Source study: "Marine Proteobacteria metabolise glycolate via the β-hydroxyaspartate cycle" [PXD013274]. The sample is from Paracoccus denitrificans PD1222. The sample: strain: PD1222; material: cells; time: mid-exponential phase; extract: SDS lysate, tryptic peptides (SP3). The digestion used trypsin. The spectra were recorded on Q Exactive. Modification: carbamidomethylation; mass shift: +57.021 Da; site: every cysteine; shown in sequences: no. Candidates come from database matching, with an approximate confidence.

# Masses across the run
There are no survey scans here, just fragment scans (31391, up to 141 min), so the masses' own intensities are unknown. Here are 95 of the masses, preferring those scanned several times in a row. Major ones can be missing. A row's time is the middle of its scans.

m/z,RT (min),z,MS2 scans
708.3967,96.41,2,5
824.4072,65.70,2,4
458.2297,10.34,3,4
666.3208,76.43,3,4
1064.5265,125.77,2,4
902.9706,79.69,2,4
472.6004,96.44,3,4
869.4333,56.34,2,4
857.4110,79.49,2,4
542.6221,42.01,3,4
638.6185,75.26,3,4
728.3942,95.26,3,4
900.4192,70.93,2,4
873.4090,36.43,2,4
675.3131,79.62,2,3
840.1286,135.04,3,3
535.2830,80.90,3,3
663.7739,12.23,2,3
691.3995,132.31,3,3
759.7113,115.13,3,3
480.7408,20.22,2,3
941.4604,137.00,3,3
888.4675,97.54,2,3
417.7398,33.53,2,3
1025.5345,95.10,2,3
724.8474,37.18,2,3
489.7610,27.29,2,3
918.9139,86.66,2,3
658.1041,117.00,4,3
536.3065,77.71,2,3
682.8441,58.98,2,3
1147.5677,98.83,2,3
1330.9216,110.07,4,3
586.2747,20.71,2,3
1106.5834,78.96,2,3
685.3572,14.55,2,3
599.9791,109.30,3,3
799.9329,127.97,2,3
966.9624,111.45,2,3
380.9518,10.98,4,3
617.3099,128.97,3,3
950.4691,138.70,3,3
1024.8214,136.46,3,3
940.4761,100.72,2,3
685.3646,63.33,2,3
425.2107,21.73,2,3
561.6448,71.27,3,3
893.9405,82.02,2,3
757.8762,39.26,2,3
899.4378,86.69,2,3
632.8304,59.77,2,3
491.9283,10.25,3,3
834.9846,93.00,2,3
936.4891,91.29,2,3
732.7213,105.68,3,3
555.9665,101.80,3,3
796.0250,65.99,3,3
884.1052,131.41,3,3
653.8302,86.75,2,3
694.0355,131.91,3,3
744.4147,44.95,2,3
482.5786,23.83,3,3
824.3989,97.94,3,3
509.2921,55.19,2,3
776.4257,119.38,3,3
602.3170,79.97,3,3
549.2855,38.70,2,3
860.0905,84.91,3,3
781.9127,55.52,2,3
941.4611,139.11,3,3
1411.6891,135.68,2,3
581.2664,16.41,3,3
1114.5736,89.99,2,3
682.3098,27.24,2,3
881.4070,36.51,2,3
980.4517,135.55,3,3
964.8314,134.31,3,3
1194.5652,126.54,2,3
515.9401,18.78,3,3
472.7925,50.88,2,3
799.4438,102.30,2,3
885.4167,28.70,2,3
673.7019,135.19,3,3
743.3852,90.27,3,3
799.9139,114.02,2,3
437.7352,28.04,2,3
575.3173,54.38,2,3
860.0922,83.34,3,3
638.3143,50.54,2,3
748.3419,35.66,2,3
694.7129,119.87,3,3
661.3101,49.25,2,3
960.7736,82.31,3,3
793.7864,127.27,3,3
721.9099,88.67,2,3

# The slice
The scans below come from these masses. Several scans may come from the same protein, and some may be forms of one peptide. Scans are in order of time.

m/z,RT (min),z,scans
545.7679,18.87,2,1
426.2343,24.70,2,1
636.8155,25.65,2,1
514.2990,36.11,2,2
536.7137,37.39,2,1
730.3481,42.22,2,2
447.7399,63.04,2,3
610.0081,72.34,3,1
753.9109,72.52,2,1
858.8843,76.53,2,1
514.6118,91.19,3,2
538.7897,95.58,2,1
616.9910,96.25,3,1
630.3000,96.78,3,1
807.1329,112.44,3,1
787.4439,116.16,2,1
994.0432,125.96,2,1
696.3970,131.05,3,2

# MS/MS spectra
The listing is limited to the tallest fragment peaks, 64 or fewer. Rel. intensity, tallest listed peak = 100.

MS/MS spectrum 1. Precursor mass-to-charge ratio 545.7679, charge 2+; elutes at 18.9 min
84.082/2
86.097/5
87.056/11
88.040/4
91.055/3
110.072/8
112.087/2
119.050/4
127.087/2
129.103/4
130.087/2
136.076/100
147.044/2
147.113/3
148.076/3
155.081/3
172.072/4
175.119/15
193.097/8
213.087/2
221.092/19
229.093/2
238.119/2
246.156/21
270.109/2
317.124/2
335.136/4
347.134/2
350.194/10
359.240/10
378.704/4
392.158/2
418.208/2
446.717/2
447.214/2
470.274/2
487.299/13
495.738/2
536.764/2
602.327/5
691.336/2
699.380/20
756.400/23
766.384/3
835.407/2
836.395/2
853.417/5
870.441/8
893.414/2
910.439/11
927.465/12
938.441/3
Top hit: YGNGPDQIAR
Confidence in the match: secure
From: Elongation factor P (Pden_2742, A1B5N2)
What each peak is: imm L/I = 86.10, imm N = 87.06, imm D = 88.04, imm R-NH3 = 112.09, GP-CO internal = 127.09, imm Y = 136.08, GP internal = 155.08, GN internal = 172.07, y1 = 175.12, a2 = 193.10, PD internal = 213.09, b2 = 221.09, GNG internal = 229.09, y2 = 246.16, GPD internal = 270.11, b3-H2O = 317.12, b3 = 335.14, y6^2+ = 350.19, y3 = 359.24, y7^2+ = 378.70, b4 = 392.16, y4-NH3 = 470.27, y4 = 487.30, precursor-H2O^2+ = 536.76, y5 = 602.33, y6 = 699.38, y7 = 756.40, y8-NH3 = 853.42, y8 = 870.44, y9-NH3 = 910.44, y9 = 927.47

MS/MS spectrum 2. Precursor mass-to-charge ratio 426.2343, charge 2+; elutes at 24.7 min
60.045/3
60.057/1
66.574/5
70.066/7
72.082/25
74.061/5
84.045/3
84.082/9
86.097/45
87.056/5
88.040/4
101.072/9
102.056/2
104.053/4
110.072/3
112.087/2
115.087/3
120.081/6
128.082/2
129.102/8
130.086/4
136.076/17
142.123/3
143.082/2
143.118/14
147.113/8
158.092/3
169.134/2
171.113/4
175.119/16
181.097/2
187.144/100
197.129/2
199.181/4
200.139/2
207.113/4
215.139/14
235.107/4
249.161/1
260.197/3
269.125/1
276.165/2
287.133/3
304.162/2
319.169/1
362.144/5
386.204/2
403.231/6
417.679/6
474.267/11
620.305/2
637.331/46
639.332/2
Top hit: TIYAVER
Confidence in the match: probable
From: Histidine triad (HIT) protein (Pden_2683, A1B5H6)
What each peak is: imm V = 72.08, a1 = 74.06, imm E-H2O = 84.05, imm L/I = 86.10, imm E = 102.06, imm R-NH3 = 112.09, imm Y = 136.08, AV-CO internal = 143.12, y1-NH3 = 158.09, AV internal = 171.11, y1 = 175.12, a2 = 187.14, b2-H2O = 197.13, YA-CO internal = 207.11, b2 = 215.14, YA internal = 235.11, y2-NH3 = 287.13, y2 = 304.16, y5^2+ = 319.17, y3-NH3 = 386.20, y3 = 403.23, y4 = 474.27, y5-NH3 = 620.31, y5 = 637.33

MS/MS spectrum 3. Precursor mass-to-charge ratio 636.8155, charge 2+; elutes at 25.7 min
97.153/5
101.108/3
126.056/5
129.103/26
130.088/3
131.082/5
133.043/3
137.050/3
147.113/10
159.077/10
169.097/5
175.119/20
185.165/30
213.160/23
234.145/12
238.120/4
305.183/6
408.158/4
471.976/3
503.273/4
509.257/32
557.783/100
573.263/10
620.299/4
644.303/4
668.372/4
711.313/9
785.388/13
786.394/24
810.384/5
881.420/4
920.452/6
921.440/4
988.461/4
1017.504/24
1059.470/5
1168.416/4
Top hit: GTPPAGDCIVASK
Confidence in the match: secure
From: 1-acyl-sn-glycerol-3-phosphate acyltransferase (Pden_2015, A1B3L3)
What each peak is: imm K = 101.11, y1-H2O = 129.10, y1-NH3 = 130.09, a2 = 131.08, imm C(cam) = 133.04, y1 = 147.11, b2 = 159.08, PA internal = 169.10, IV-CO internal = 185.17, IV internal = 213.16, y2 = 234.15, b3-H2O = 238.12, y3 = 305.18, y10^2+ = 509.26, y11^2+ = 557.78, y9 = 920.45, y10 = 1017.50

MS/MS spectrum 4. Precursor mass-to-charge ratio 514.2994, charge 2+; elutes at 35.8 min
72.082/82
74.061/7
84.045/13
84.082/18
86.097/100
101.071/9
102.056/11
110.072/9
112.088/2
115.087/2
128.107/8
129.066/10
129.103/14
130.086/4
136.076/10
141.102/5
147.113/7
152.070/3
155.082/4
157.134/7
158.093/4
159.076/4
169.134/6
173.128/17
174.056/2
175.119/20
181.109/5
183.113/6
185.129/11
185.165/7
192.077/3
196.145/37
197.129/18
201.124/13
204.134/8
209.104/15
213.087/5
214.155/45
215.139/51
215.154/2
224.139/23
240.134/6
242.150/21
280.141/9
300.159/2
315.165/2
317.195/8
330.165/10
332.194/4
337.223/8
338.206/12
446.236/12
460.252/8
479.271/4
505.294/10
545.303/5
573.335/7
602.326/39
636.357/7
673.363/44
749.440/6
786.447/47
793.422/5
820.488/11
Top hit: QIIAGVEAAR
Confidence in the match: secure
From: 1-acyl-sn-glycerol-3-phosphate acyltransferase (Pden_2015, A1B3L3)
What each peak is: imm V = 72.08, imm E-H2O = 84.05, imm L/I = 86.10, a1 = 101.07, imm E = 102.06, imm R-NH3 = 112.09, AG internal = 129.07, IA-CO internal = 157.13, y1-NH3 = 158.09, y1 = 175.12, IA internal = 185.13, a2 = 214.16, b2-H2O = 224.14, b2 = 242.15, y3 = 317.20, b3-H2O = 337.22, b3-NH3 = 338.21, y4 = 446.24, precursor-H2O^2+ = 505.29, y5 = 545.30, y6 = 602.33, y7 = 673.36, y8 = 786.45

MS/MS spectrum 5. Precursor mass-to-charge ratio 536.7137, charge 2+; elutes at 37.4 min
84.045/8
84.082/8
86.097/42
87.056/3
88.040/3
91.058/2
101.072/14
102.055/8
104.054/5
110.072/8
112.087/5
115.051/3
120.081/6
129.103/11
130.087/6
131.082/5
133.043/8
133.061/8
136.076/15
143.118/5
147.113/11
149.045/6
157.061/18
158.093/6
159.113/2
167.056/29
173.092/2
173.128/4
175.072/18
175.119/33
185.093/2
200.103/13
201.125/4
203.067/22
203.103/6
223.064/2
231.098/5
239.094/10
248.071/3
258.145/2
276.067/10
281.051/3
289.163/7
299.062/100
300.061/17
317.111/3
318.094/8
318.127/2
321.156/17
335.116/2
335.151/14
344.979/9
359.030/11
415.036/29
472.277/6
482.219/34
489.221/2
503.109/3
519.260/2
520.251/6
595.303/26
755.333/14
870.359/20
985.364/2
Top hit: SDDCLFCR
Confidence in the match: secure
From: Histidine triad (HIT) protein (Pden_2683, A1B5H6)
What each peak is: imm L/I = 86.10, imm D = 88.04, imm R-NH3 = 112.09, imm F = 120.08, imm C(cam) = 133.04, y1-NH3 = 158.09, a2 = 175.07, y1 = 175.12, b2 = 203.07, b3 = 318.09, y2-NH3 = 318.13, y2 = 335.15, y3 = 482.22, y4 = 595.30, y5 = 755.33, y6 = 870.36

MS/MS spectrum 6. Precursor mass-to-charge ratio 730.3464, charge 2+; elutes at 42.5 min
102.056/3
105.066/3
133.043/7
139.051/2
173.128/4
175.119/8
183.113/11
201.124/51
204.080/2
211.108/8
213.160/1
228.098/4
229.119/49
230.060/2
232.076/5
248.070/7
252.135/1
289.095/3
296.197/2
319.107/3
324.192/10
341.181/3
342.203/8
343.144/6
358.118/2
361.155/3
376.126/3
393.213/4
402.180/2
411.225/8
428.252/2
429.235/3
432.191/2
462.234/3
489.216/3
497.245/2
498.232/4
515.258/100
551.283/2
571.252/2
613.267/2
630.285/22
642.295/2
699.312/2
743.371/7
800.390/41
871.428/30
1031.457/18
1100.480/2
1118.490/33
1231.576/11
Top hit: EVLSCAGIDPNER
Confidence in the match: secure
From: Elongation factor P (Pden_2742, A1B5N2)
What each peak is: a1 = 102.06, imm C(cam) = 133.04, y1 = 175.12, a2 = 201.12, CA-CO internal = 204.08, b2-H2O = 211.11, VL internal = 213.16, b2 = 229.12, SC-H2O internal = 230.06, CA internal = 232.08, SC internal = 248.07, CAG internal = 289.10, SCA internal = 319.11, b3-H2O = 324.19, b3 = 342.20, LSC-H2O internal = 343.14, LSC internal = 361.16, SCAG internal = 376.13, CAGI internal = 402.18, b4-H2O = 411.23, b4 = 429.24, LSCA internal = 432.19, y4-H2O = 497.25, y4-NH3 = 498.23, y4 = 515.26, b5-H2O = 571.25, y5 = 630.29, b6-H2O = 642.30, b7-H2O = 699.31, y6 = 743.37, y7 = 800.39, y8 = 871.43, y9 = 1031.46, y10-H2O = 1100.48, y10 = 1118.49, y11 = 1231.58

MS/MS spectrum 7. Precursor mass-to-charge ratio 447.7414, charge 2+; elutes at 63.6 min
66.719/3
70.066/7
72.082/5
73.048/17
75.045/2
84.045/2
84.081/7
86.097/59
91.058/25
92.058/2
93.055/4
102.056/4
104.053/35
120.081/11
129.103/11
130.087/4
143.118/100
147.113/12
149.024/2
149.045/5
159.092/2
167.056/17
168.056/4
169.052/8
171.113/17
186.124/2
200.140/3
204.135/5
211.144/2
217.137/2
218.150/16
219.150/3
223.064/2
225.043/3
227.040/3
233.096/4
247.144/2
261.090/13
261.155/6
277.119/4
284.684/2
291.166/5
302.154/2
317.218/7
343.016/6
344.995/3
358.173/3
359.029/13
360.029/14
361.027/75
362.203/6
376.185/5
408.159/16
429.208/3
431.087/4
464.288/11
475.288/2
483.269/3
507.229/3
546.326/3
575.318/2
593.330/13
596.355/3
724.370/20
Top hit: GLMEFVAK
Confidence in the match: secure
From: Elongation factor P (Pden_2742, A1B5N2)
What each peak is: imm V = 72.08, imm E-H2O = 84.05, imm K-NH3 = 84.08, imm L/I = 86.10, imm E = 102.06, imm M = 104.05, imm F = 120.08, y1-H2O = 129.10, y1-NH3 = 130.09, a2 = 143.12, y1 = 147.11, b2 = 171.11, y2-H2O = 200.14, y2 = 218.15, FV-CO internal = 219.15, ME-CO internal = 233.10, FV internal = 247.14, ME internal = 261.09, EF internal = 277.12, b3 = 302.15, y3 = 317.22, EFV internal = 376.19, MEF internal = 408.16, y4 = 464.29, MEFV internal = 507.23, y5-H2O = 575.32, y5 = 593.33, y6 = 724.37

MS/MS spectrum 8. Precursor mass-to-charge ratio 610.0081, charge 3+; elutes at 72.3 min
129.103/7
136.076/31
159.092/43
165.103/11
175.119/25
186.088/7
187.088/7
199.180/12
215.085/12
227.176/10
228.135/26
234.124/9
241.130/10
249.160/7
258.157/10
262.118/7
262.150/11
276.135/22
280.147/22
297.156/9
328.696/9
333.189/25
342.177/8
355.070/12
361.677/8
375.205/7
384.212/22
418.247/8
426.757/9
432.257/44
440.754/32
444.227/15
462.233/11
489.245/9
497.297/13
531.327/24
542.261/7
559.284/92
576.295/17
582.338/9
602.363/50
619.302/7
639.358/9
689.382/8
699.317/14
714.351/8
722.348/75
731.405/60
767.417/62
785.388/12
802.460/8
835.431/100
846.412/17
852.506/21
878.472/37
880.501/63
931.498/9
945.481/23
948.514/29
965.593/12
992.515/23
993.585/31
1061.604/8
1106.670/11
Top hit: TRPGGLGQLIIYPEGTR
Confidence in the match: secure
From: 1-acyl-sn-glycerol-3-phosphate acyltransferase (Pden_2015, A1B3L3)
What each peak is: imm Y = 136.08, y1 = 175.12, GQ internal = 186.09, LI-CO internal = 199.18, LI internal = 227.18, b2-NH3 = 241.13, b2 = 258.16, y5^2+ = 280.15, y3 = 333.19, y6^2+ = 361.68, b8-H2O^2+ = 375.21, b8^2+ = 384.21, b9^2+ = 440.75, y4 = 462.23, b10^2+ = 497.30, y5-NH3 = 542.26, y5 = 559.28, b6 = 582.34, b7 = 639.36, y6 = 722.35, b8 = 767.42, y7 = 835.43, a9 = 852.51, b9 = 880.50, y8-NH3 = 931.50, y8 = 948.51, a10 = 965.59, b10 = 993.59, y9 = 1061.60, b11 = 1106.67
Another precursor seems to contribute: GGLNFEAVGLSR (2+, m/z 610.33): b3 = 228.14, y2 = 262.15, b4 = 342.18, y4 = 432.26, b5 = 489.25, y5 = 531.33, y6 = 602.36, y7 = 731.41, y8 = 878.47, y9 = 992.52

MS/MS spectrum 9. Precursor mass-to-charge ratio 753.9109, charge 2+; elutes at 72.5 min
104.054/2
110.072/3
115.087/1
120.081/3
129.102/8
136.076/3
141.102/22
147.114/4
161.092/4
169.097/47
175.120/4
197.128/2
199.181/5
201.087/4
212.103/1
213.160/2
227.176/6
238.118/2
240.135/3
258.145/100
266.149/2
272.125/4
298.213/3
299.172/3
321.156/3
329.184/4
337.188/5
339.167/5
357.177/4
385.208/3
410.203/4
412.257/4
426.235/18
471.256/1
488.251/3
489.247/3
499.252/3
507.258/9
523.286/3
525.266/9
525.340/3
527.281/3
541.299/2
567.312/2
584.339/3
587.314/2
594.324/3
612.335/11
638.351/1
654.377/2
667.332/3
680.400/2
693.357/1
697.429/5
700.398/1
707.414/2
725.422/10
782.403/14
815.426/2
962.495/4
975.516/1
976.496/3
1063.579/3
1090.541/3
Top hit: LLAEAGGLPGTTPAPAA
Confidence in the match: secure
From: 1-acyl-sn-glycerol-3-phosphate acyltransferase (Pden_2015, A1B3L3)
What each peak is: PA-CO internal = 141.10, y2 = 161.09, PA internal = 169.10, a2 = 199.18, AE internal = 201.09, b2 = 227.18, y3-H2O = 240.14, y3 = 258.15, PAP internal = 266.15, AEA internal = 272.13, b3 = 298.21, AGGL internal = 299.17, y4 = 329.18, PAPA internal = 337.19, PGTT internal = 357.18, LAEA internal = 385.21, y5 = 426.24, PGTTPA internal = 525.27, y6 = 527.28, a7 = 584.34, b7-H2O = 594.32, b7 = 612.34, a8 = 697.43, b8-H2O = 707.41, b8 = 725.42, y9 = 782.40, b12-H2O = 1063.58

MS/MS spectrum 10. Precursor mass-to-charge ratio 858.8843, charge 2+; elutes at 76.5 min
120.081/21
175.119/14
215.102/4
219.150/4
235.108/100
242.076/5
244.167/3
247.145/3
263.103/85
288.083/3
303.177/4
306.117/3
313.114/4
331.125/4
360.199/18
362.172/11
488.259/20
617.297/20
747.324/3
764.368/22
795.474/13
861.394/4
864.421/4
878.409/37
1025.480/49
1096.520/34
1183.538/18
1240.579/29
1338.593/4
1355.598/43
Top hit: DFVDGSAFNFEQGQR
Confidence in the match: secure
From: Elongation factor P (Pden_2742, A1B5N2)
What each peak is: imm F = 120.08, y1 = 175.12, VD internal = 215.10, FV-CO internal = 219.15, a2 = 235.11, FV internal = 247.15, b2 = 263.10, y2 = 303.18, DGSA internal = 331.13, y3 = 360.20, b3 = 362.17, y4 = 488.26, y5 = 617.30, y6 = 764.37, y7-NH3 = 861.39, y7 = 878.41, y8 = 1025.48, y9 = 1096.52, y10 = 1183.54, y11 = 1240.58, y12 = 1355.60

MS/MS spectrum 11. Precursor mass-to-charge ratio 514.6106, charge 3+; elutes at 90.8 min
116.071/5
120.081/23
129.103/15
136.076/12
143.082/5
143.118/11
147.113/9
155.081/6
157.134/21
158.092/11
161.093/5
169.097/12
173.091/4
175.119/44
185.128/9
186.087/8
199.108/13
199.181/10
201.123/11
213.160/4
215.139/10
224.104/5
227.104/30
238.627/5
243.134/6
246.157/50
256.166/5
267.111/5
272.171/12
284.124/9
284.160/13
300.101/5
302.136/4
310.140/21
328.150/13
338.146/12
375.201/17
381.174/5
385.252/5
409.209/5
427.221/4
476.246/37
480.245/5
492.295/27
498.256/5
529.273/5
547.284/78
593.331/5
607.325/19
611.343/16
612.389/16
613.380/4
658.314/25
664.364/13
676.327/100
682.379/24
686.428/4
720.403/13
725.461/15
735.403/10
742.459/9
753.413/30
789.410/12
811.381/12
Top hit: APETVLAAIEATEAR
Confidence in the match: secure
From: PIN domain-containing protein (Pden_1953, A1B3F1)
What each peak is: AA internal = 143.08, AT-H2O internal = 155.08, LA-CO internal = 157.13, y1-NH3 = 158.09, b2 = 169.10, AT internal = 173.09, y1 = 175.12, LA internal = 185.13, PE-CO internal = 199.11, TV internal = 201.12, VL internal = 213.16, IE-CO internal = 215.14, PE internal = 227.10, y4^2+ = 238.63, IE internal = 243.13, y2 = 246.16, LAA internal = 256.17, EAT-H2O internal = 284.12, EAT internal = 302.14, PET-H2O internal = 310.14, PET internal = 328.15, y3 = 375.20, b4-H2O = 381.17, PETV internal = 427.22, y4 = 476.25, b5-H2O = 480.25, b5 = 498.26, y5-H2O = 529.27, y5 = 547.28, b6-H2O = 593.33, b6 = 611.34, y6-H2O = 658.31, b7-H2O = 664.36, y6 = 676.33, b7 = 682.38, b8-H2O = 735.40, b8 = 753.41, y7 = 789.41

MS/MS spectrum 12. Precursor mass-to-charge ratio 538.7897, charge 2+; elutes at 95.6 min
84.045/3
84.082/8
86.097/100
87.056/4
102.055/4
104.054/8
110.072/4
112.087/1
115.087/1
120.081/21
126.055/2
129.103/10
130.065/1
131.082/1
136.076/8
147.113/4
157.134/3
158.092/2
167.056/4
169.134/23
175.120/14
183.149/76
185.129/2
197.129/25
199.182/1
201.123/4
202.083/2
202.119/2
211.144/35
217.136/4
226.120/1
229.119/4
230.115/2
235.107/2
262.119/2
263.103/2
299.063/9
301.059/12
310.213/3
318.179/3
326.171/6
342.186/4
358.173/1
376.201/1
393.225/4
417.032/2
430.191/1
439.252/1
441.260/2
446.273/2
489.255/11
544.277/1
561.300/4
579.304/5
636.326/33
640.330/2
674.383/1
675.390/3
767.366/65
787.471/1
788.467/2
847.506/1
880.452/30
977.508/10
Top hit: VPIMGWFAR
Confidence in the match: secure
From: 1-acyl-sn-glycerol-3-phosphate acyltransferase (Pden_2015, A1B3L3)
What each peak is: imm L/I = 86.10, imm M = 104.05, imm R-NH3 = 112.09, imm F = 120.08, y1-NH3 = 158.09, a2 = 169.13, y1 = 175.12, PI-CO internal = 183.15, b2 = 197.13, PI internal = 211.14, b3 = 310.21, PIM internal = 342.19, y3-NH3 = 376.20, y3 = 393.23, y8^2+ = 489.26, y4 = 579.30, y5 = 636.33, y6 = 767.37, y7 = 880.45, y8 = 977.51

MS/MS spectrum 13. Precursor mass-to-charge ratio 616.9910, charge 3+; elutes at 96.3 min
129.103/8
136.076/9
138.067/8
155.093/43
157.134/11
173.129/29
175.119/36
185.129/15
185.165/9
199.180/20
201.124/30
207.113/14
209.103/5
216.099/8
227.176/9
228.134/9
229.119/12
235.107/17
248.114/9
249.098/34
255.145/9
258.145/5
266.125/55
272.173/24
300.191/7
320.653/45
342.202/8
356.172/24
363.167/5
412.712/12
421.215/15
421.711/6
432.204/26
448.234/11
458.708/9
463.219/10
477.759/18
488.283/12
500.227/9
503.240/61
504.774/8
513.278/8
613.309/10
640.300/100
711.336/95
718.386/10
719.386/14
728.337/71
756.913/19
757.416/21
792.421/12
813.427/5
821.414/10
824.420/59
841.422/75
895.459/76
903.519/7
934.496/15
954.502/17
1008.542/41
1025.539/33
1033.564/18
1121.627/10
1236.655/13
Top hit: HQSFLDILALAHACPR
Confidence in the match: secure
From: 1-acyl-sn-glycerol-3-phosphate acyltransferase (Pden_2015, A1B3L3)
What each peak is: LA-CO internal = 157.13, y1 = 175.12, LA internal = 185.13, IL-CO internal = 199.18, LD-CO internal = 201.12, SF-CO internal = 207.11, AH internal = 209.10, QS internal = 216.10, IL internal = 227.18, LD internal = 229.12, SF internal = 235.11, b2-H2O = 248.11, b2-NH3 = 249.10, y2-NH3 = 255.15, b2 = 266.13, y2 = 272.17, y5^2+ = 320.65, LDI internal = 342.20, y6^2+ = 356.17, QSF internal = 363.17, y7^2+ = 412.71, b7^2+ = 421.22, y3 = 432.20, y8^2+ = 448.23, SFLD internal = 463.22, b8^2+ = 477.76, b4 = 500.23, y4 = 503.24, y9^2+ = 504.77, b9^2+ = 513.28, b5 = 613.31, y5 = 640.30, y6 = 711.34, b6 = 728.34, y14^2+ = 792.42, a7 = 813.43, y7 = 824.42, b7 = 841.42, y8 = 895.46, b8 = 954.50, y9 = 1008.54, b9 = 1025.54, y10 = 1121.63, y11 = 1236.66

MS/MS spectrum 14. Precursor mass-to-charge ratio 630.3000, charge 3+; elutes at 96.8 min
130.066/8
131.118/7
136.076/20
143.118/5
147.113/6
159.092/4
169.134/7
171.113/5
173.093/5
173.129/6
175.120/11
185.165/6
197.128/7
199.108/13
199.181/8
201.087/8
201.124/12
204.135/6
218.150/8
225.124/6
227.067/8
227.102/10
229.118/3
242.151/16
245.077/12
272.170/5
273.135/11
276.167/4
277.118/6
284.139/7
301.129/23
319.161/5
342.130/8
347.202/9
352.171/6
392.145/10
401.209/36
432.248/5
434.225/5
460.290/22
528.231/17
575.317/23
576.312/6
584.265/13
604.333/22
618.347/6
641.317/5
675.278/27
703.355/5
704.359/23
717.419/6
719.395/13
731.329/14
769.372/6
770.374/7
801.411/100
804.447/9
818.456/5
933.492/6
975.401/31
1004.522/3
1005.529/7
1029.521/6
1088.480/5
Top hit: HYPWFEDLPEDLATR
Confidence in the match: secure
From: Histidine triad (HIT) protein (Pden_2683, A1B5H6)
What each peak is: imm Y = 136.08, imm W = 159.09, AT internal = 173.09, y1 = 175.12, PE-CO internal = 199.11, DL-CO internal = 201.12, ED-H2O internal = 227.07, PE internal = 227.10, DL internal = 229.12, ED internal = 245.08, a2 = 273.14, y2 = 276.17, FE internal = 277.12, PW internal = 284.14, b2 = 301.13, PED internal = 342.13, y3 = 347.20, FED internal = 392.15, y7^2+ = 401.21, y4 = 460.29, y5 = 575.32, b4 = 584.27, PWFED internal = 675.28, y6 = 704.36, b5 = 731.33, y7 = 801.41, b7 = 975.40, y9 = 1029.52, b8 = 1088.48
Another precursor seems to contribute: IQPVTDDIAESLGLSEAK (3+, m/z 629.33): y1 = 147.11, y2 = 218.15, b2 = 242.15, y4 = 434.23, y6 = 604.33, y7 = 717.42, b7 = 769.37, y8 = 804.45, y9 = 933.49, y10 = 1004.52

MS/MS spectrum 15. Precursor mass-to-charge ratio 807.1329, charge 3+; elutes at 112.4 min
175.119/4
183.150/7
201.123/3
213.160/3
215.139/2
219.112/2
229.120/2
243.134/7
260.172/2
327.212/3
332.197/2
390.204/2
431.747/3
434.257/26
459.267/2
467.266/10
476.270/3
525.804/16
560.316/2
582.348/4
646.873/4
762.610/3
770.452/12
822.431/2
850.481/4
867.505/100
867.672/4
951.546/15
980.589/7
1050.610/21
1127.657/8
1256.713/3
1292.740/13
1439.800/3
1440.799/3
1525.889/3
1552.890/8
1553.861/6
Top hit: RGIPIQGGTAVIEFLPPITVGQR
Confidence in the match: secure
From: 1-acyl-sn-glycerol-3-phosphate acyltransferase (Pden_2015, A1B3L3)
What each peak is: y1 = 175.12, TV internal = 201.12, VI internal = 213.16, IT internal = 215.14, IE internal = 243.13, b5-H2O^2+ = 260.17, b3 = 327.21, IEF internal = 390.20, b9-H2O^2+ = 431.75, y8^2+ = 434.26, y4 = 459.27, b10-H2O^2+ = 467.27, b10^2+ = 476.27, b11^2+ = 525.80, y5 = 560.32, b12^2+ = 582.35, b13^2+ = 646.87, y7 = 770.45, y8-NH3 = 850.48, y8 = 867.51, b10 = 951.55, y9 = 980.59, b11 = 1050.61, y10 = 1127.66, y11 = 1256.71, b13 = 1292.74, b14 = 1439.80, b14 isotope = 1440.80, b15 = 1552.89

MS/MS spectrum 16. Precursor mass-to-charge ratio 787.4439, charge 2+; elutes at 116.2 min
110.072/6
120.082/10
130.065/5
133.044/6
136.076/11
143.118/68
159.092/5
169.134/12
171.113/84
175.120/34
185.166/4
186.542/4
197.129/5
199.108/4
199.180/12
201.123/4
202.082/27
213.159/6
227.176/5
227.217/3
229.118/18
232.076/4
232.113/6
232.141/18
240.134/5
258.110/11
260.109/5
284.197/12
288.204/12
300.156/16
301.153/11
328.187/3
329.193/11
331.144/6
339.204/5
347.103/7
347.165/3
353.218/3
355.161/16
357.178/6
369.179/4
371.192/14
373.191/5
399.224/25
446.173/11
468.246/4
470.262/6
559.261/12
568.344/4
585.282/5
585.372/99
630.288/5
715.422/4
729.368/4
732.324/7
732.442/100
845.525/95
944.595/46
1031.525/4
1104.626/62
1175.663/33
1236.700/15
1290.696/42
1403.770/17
Top hit: AVLDACVLFPTVLR
Confidence in the match: secure
From: PIN domain-containing protein (Pden_1953, A1B3F1)
What each peak is: imm F = 120.08, imm C(cam) = 133.04, a2 = 143.12, b2 = 171.11, y1 = 175.12, VL-CO internal = 185.17, PT internal = 199.11, TV internal = 201.12, VL internal = 213.16, LD internal = 229.12, AC internal = 232.08, CV-CO internal = 232.11, CV internal = 260.11, b3 = 284.20, y2 = 288.20, LDA internal = 300.16, VLD internal = 328.19, ACV internal = 331.14, DAC internal = 347.10, CVL internal = 373.19, b4 = 399.22, DACV internal = 446.17, b5 = 470.26, y5-NH3 = 568.34, y5 = 585.37, b6 = 630.29, y6-NH3 = 715.42, b7 = 729.37, y6 = 732.44, y7 = 845.53, y8 = 944.60, y9 = 1104.63, y10 = 1175.66, y11 = 1290.70, y12 = 1403.77

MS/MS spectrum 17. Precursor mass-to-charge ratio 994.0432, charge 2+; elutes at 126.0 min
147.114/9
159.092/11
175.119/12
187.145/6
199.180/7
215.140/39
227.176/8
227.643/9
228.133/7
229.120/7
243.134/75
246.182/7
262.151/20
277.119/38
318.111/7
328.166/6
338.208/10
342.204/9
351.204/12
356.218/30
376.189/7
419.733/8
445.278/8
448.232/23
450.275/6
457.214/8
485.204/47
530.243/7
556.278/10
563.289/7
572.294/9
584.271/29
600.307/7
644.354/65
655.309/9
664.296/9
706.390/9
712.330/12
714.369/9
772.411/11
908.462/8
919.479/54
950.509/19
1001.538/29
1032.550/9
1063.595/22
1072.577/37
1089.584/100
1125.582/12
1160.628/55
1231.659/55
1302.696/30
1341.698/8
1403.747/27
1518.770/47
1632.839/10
Top hit: EILIDTAAAGLFQPVWSR
Confidence in the match: probable
From: PIN domain-containing protein (Pden_1953, A1B3F1)
What each peak is: imm W = 159.09, y1 = 175.12, IL-CO internal = 199.18, a2 = 215.14, IL internal = 227.18, ID internal = 229.12, b2 = 243.13, y2 = 262.15, b3-H2O = 338.21, LID internal = 342.20, b3 = 356.22, y3 = 448.23, y5 = 644.35, y6 = 772.41, y7 = 919.48, y9 = 1089.58, y10 = 1160.63, y11 = 1231.66, y12 = 1302.70, y13 = 1403.75, y14 = 1518.77

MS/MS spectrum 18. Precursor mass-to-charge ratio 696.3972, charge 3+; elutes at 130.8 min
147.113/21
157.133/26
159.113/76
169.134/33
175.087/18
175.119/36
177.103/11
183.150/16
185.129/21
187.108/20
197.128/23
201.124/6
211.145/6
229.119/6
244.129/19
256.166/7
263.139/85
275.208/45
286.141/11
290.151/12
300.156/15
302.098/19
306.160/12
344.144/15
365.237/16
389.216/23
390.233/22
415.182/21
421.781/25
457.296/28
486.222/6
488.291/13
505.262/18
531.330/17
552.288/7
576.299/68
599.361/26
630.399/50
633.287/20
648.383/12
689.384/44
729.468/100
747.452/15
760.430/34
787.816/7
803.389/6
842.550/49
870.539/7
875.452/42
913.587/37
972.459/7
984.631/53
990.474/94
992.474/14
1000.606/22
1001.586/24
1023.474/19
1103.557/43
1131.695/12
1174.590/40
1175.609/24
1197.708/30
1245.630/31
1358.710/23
Top hit: KLFAAVVLAALDDAIADDKK
Confidence in the match: secure
From: Elongation factor P (Pden_2742, A1B5N2)
What each peak is: y1 = 147.11, LA-CO internal = 157.13, LA internal = 185.13, y3-NH3^2+ = 187.11, LD-CO internal = 201.12, LD internal = 229.12, y4-H2O^2+ = 244.13, LAA internal = 256.17, y2 = 275.21, FAA internal = 290.15, ALD internal = 300.16, DDA internal = 302.10, LDD internal = 344.14, b7^2+ = 365.24, FAAV internal = 389.22, y3 = 390.23, ALDD internal = 415.18, b8^2+ = 421.78, b9^2+ = 457.30, y4 = 505.26, b5 = 531.33, y10^2+ = 552.29, y5 = 576.30, b6 = 630.40, y6 = 689.38, b7 = 729.47, y7 = 760.43, b8 = 842.55, y8 = 875.45, b9 = 913.59, y9-H2O = 972.46, b10 = 984.63, y9 = 990.47, y10 = 1103.56, y11 = 1174.59, y12 = 1245.63, y13 = 1358.71

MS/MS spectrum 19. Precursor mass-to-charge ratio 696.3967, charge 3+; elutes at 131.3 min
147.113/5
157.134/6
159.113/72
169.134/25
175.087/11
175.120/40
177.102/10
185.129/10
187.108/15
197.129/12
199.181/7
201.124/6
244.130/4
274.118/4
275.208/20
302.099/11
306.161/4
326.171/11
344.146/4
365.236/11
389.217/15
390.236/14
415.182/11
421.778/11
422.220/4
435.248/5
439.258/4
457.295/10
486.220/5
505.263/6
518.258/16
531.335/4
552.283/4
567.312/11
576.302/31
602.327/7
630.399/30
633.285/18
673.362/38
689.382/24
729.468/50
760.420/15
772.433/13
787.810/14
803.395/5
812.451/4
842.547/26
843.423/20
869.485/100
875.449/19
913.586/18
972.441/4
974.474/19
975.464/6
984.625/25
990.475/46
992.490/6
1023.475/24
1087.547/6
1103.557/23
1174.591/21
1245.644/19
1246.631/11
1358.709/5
The same precursor as scan 18. The peaks in common include scan 18's y7, y8, y9, y10, y10^2+, y11, y12 and y13.
Top hit: KLFAAVVLAALDDAIADDKK
Confidence in the match: secure
From: Elongation factor P (Pden_2742, A1B5N2)
What each peak is: y1 = 147.11, LA-CO internal = 157.13, LA internal = 185.13, y3-NH3^2+ = 187.11, y4-H2O^2+ = 244.13, y2 = 275.21, DDA internal = 302.10, LDD internal = 344.15, b7^2+ = 365.24, FAAV internal = 389.22, y3 = 390.24, ALDD internal = 415.18, b8^2+ = 421.78, b9^2+ = 457.30, y4 = 505.26, b5 = 531.34, y10^2+ = 552.28, y5 = 576.30, b6 = 630.40, y6 = 689.38, b7 = 729.47, y7 = 760.42, b8 = 842.55, y8 = 875.45, b9 = 913.59, b10 = 984.63, y9 = 990.48, y10 = 1103.56, y11 = 1174.59, y12 = 1245.64, y13 = 1358.71

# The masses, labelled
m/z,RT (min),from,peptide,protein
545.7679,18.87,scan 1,YGNGPDQIAR,Elongation factor P (A1B5N2)
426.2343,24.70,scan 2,TIYAVER,Histidine triad (HIT) protein (A1B5H6)
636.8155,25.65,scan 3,GTPPAGDCIVASK,1-acyl-sn-glycerol-3-phosphate acyltransferase (A1B3L3)
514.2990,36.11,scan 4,QIIAGVEAAR,1-acyl-sn-glycerol-3-phosphate acyltransferase (A1B3L3)
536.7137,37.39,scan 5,SDDCLFCR,Histidine triad (HIT) protein (A1B5H6)
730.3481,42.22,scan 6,EVLSCAGIDPNER,Elongation factor P (A1B5N2)
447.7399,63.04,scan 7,GLMEFVAK,Elongation factor P (A1B5N2)
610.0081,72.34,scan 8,TRPGGLGQLIIYPEGTR,1-acyl-sn-glycerol-3-phosphate acyltransferase (A1B3L3)
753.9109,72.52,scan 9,LLAEAGGLPGTTPAPAA,1-acyl-sn-glycerol-3-phosphate acyltransferase (A1B3L3)
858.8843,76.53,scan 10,DFVDGSAFNFEQGQR,Elongation factor P (A1B5N2)
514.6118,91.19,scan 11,APETVLAAIEATEAR,PIN domain-containing protein (A1B3F1)
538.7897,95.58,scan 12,VPIMGWFAR,1-acyl-sn-glycerol-3-phosphate acyltransferase (A1B3L3)
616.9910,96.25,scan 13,HQSFLDILALAHACPR,1-acyl-sn-glycerol-3-phosphate acyltransferase (A1B3L3)
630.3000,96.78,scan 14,HYPWFEDLPEDLATR,Histidine triad (HIT) protein (A1B5H6)
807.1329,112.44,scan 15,RGIPIQGGTAVIEFLPPITVGQR,1-acyl-sn-glycerol-3-phosphate acyltransferase (A1B3L3)
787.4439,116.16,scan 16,AVLDACVLFPTVLR,PIN domain-containing protein (A1B3F1)
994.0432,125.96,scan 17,EILIDTAAAGLFQPVWSR,PIN domain-containing protein (A1B3F1)
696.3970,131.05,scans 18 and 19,KLFAAVVLAALDDAIADDKK,Elongation factor P (A1B5N2)

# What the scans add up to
- Scans 1, 6, 7, 10, 18 and 19: 5 peptides of Elongation factor P (Pden_2742, A1B5N2). These scans cover residues 5-19, 22-51, 60-72 and 76-83 of its 108 residues.
- Scans 2, 5 and 14: 3 peptides of Histidine triad (HIT) protein (Pden_2683, A1B5H6). These scans cover residues 2-9, 47-61 and 75-81 of its 149 residues.
- Scans 3, 4, 8, 9, 12, 13 and 15: 7 peptides of 1-acyl-sn-glycerol-3-phosphate acyltransferase (Pden_2015, A1B3L3). These scans cover residues 73-101, 113-121, 139-165, 203-225 and 244-260 of its 260 residues.
- Scans 11, 16 and 17: 3 peptides of PIN domain-containing protein (Pden_1953, A1B3F1). These scans cover residues 3-34 and 132-146 of its 197 residues.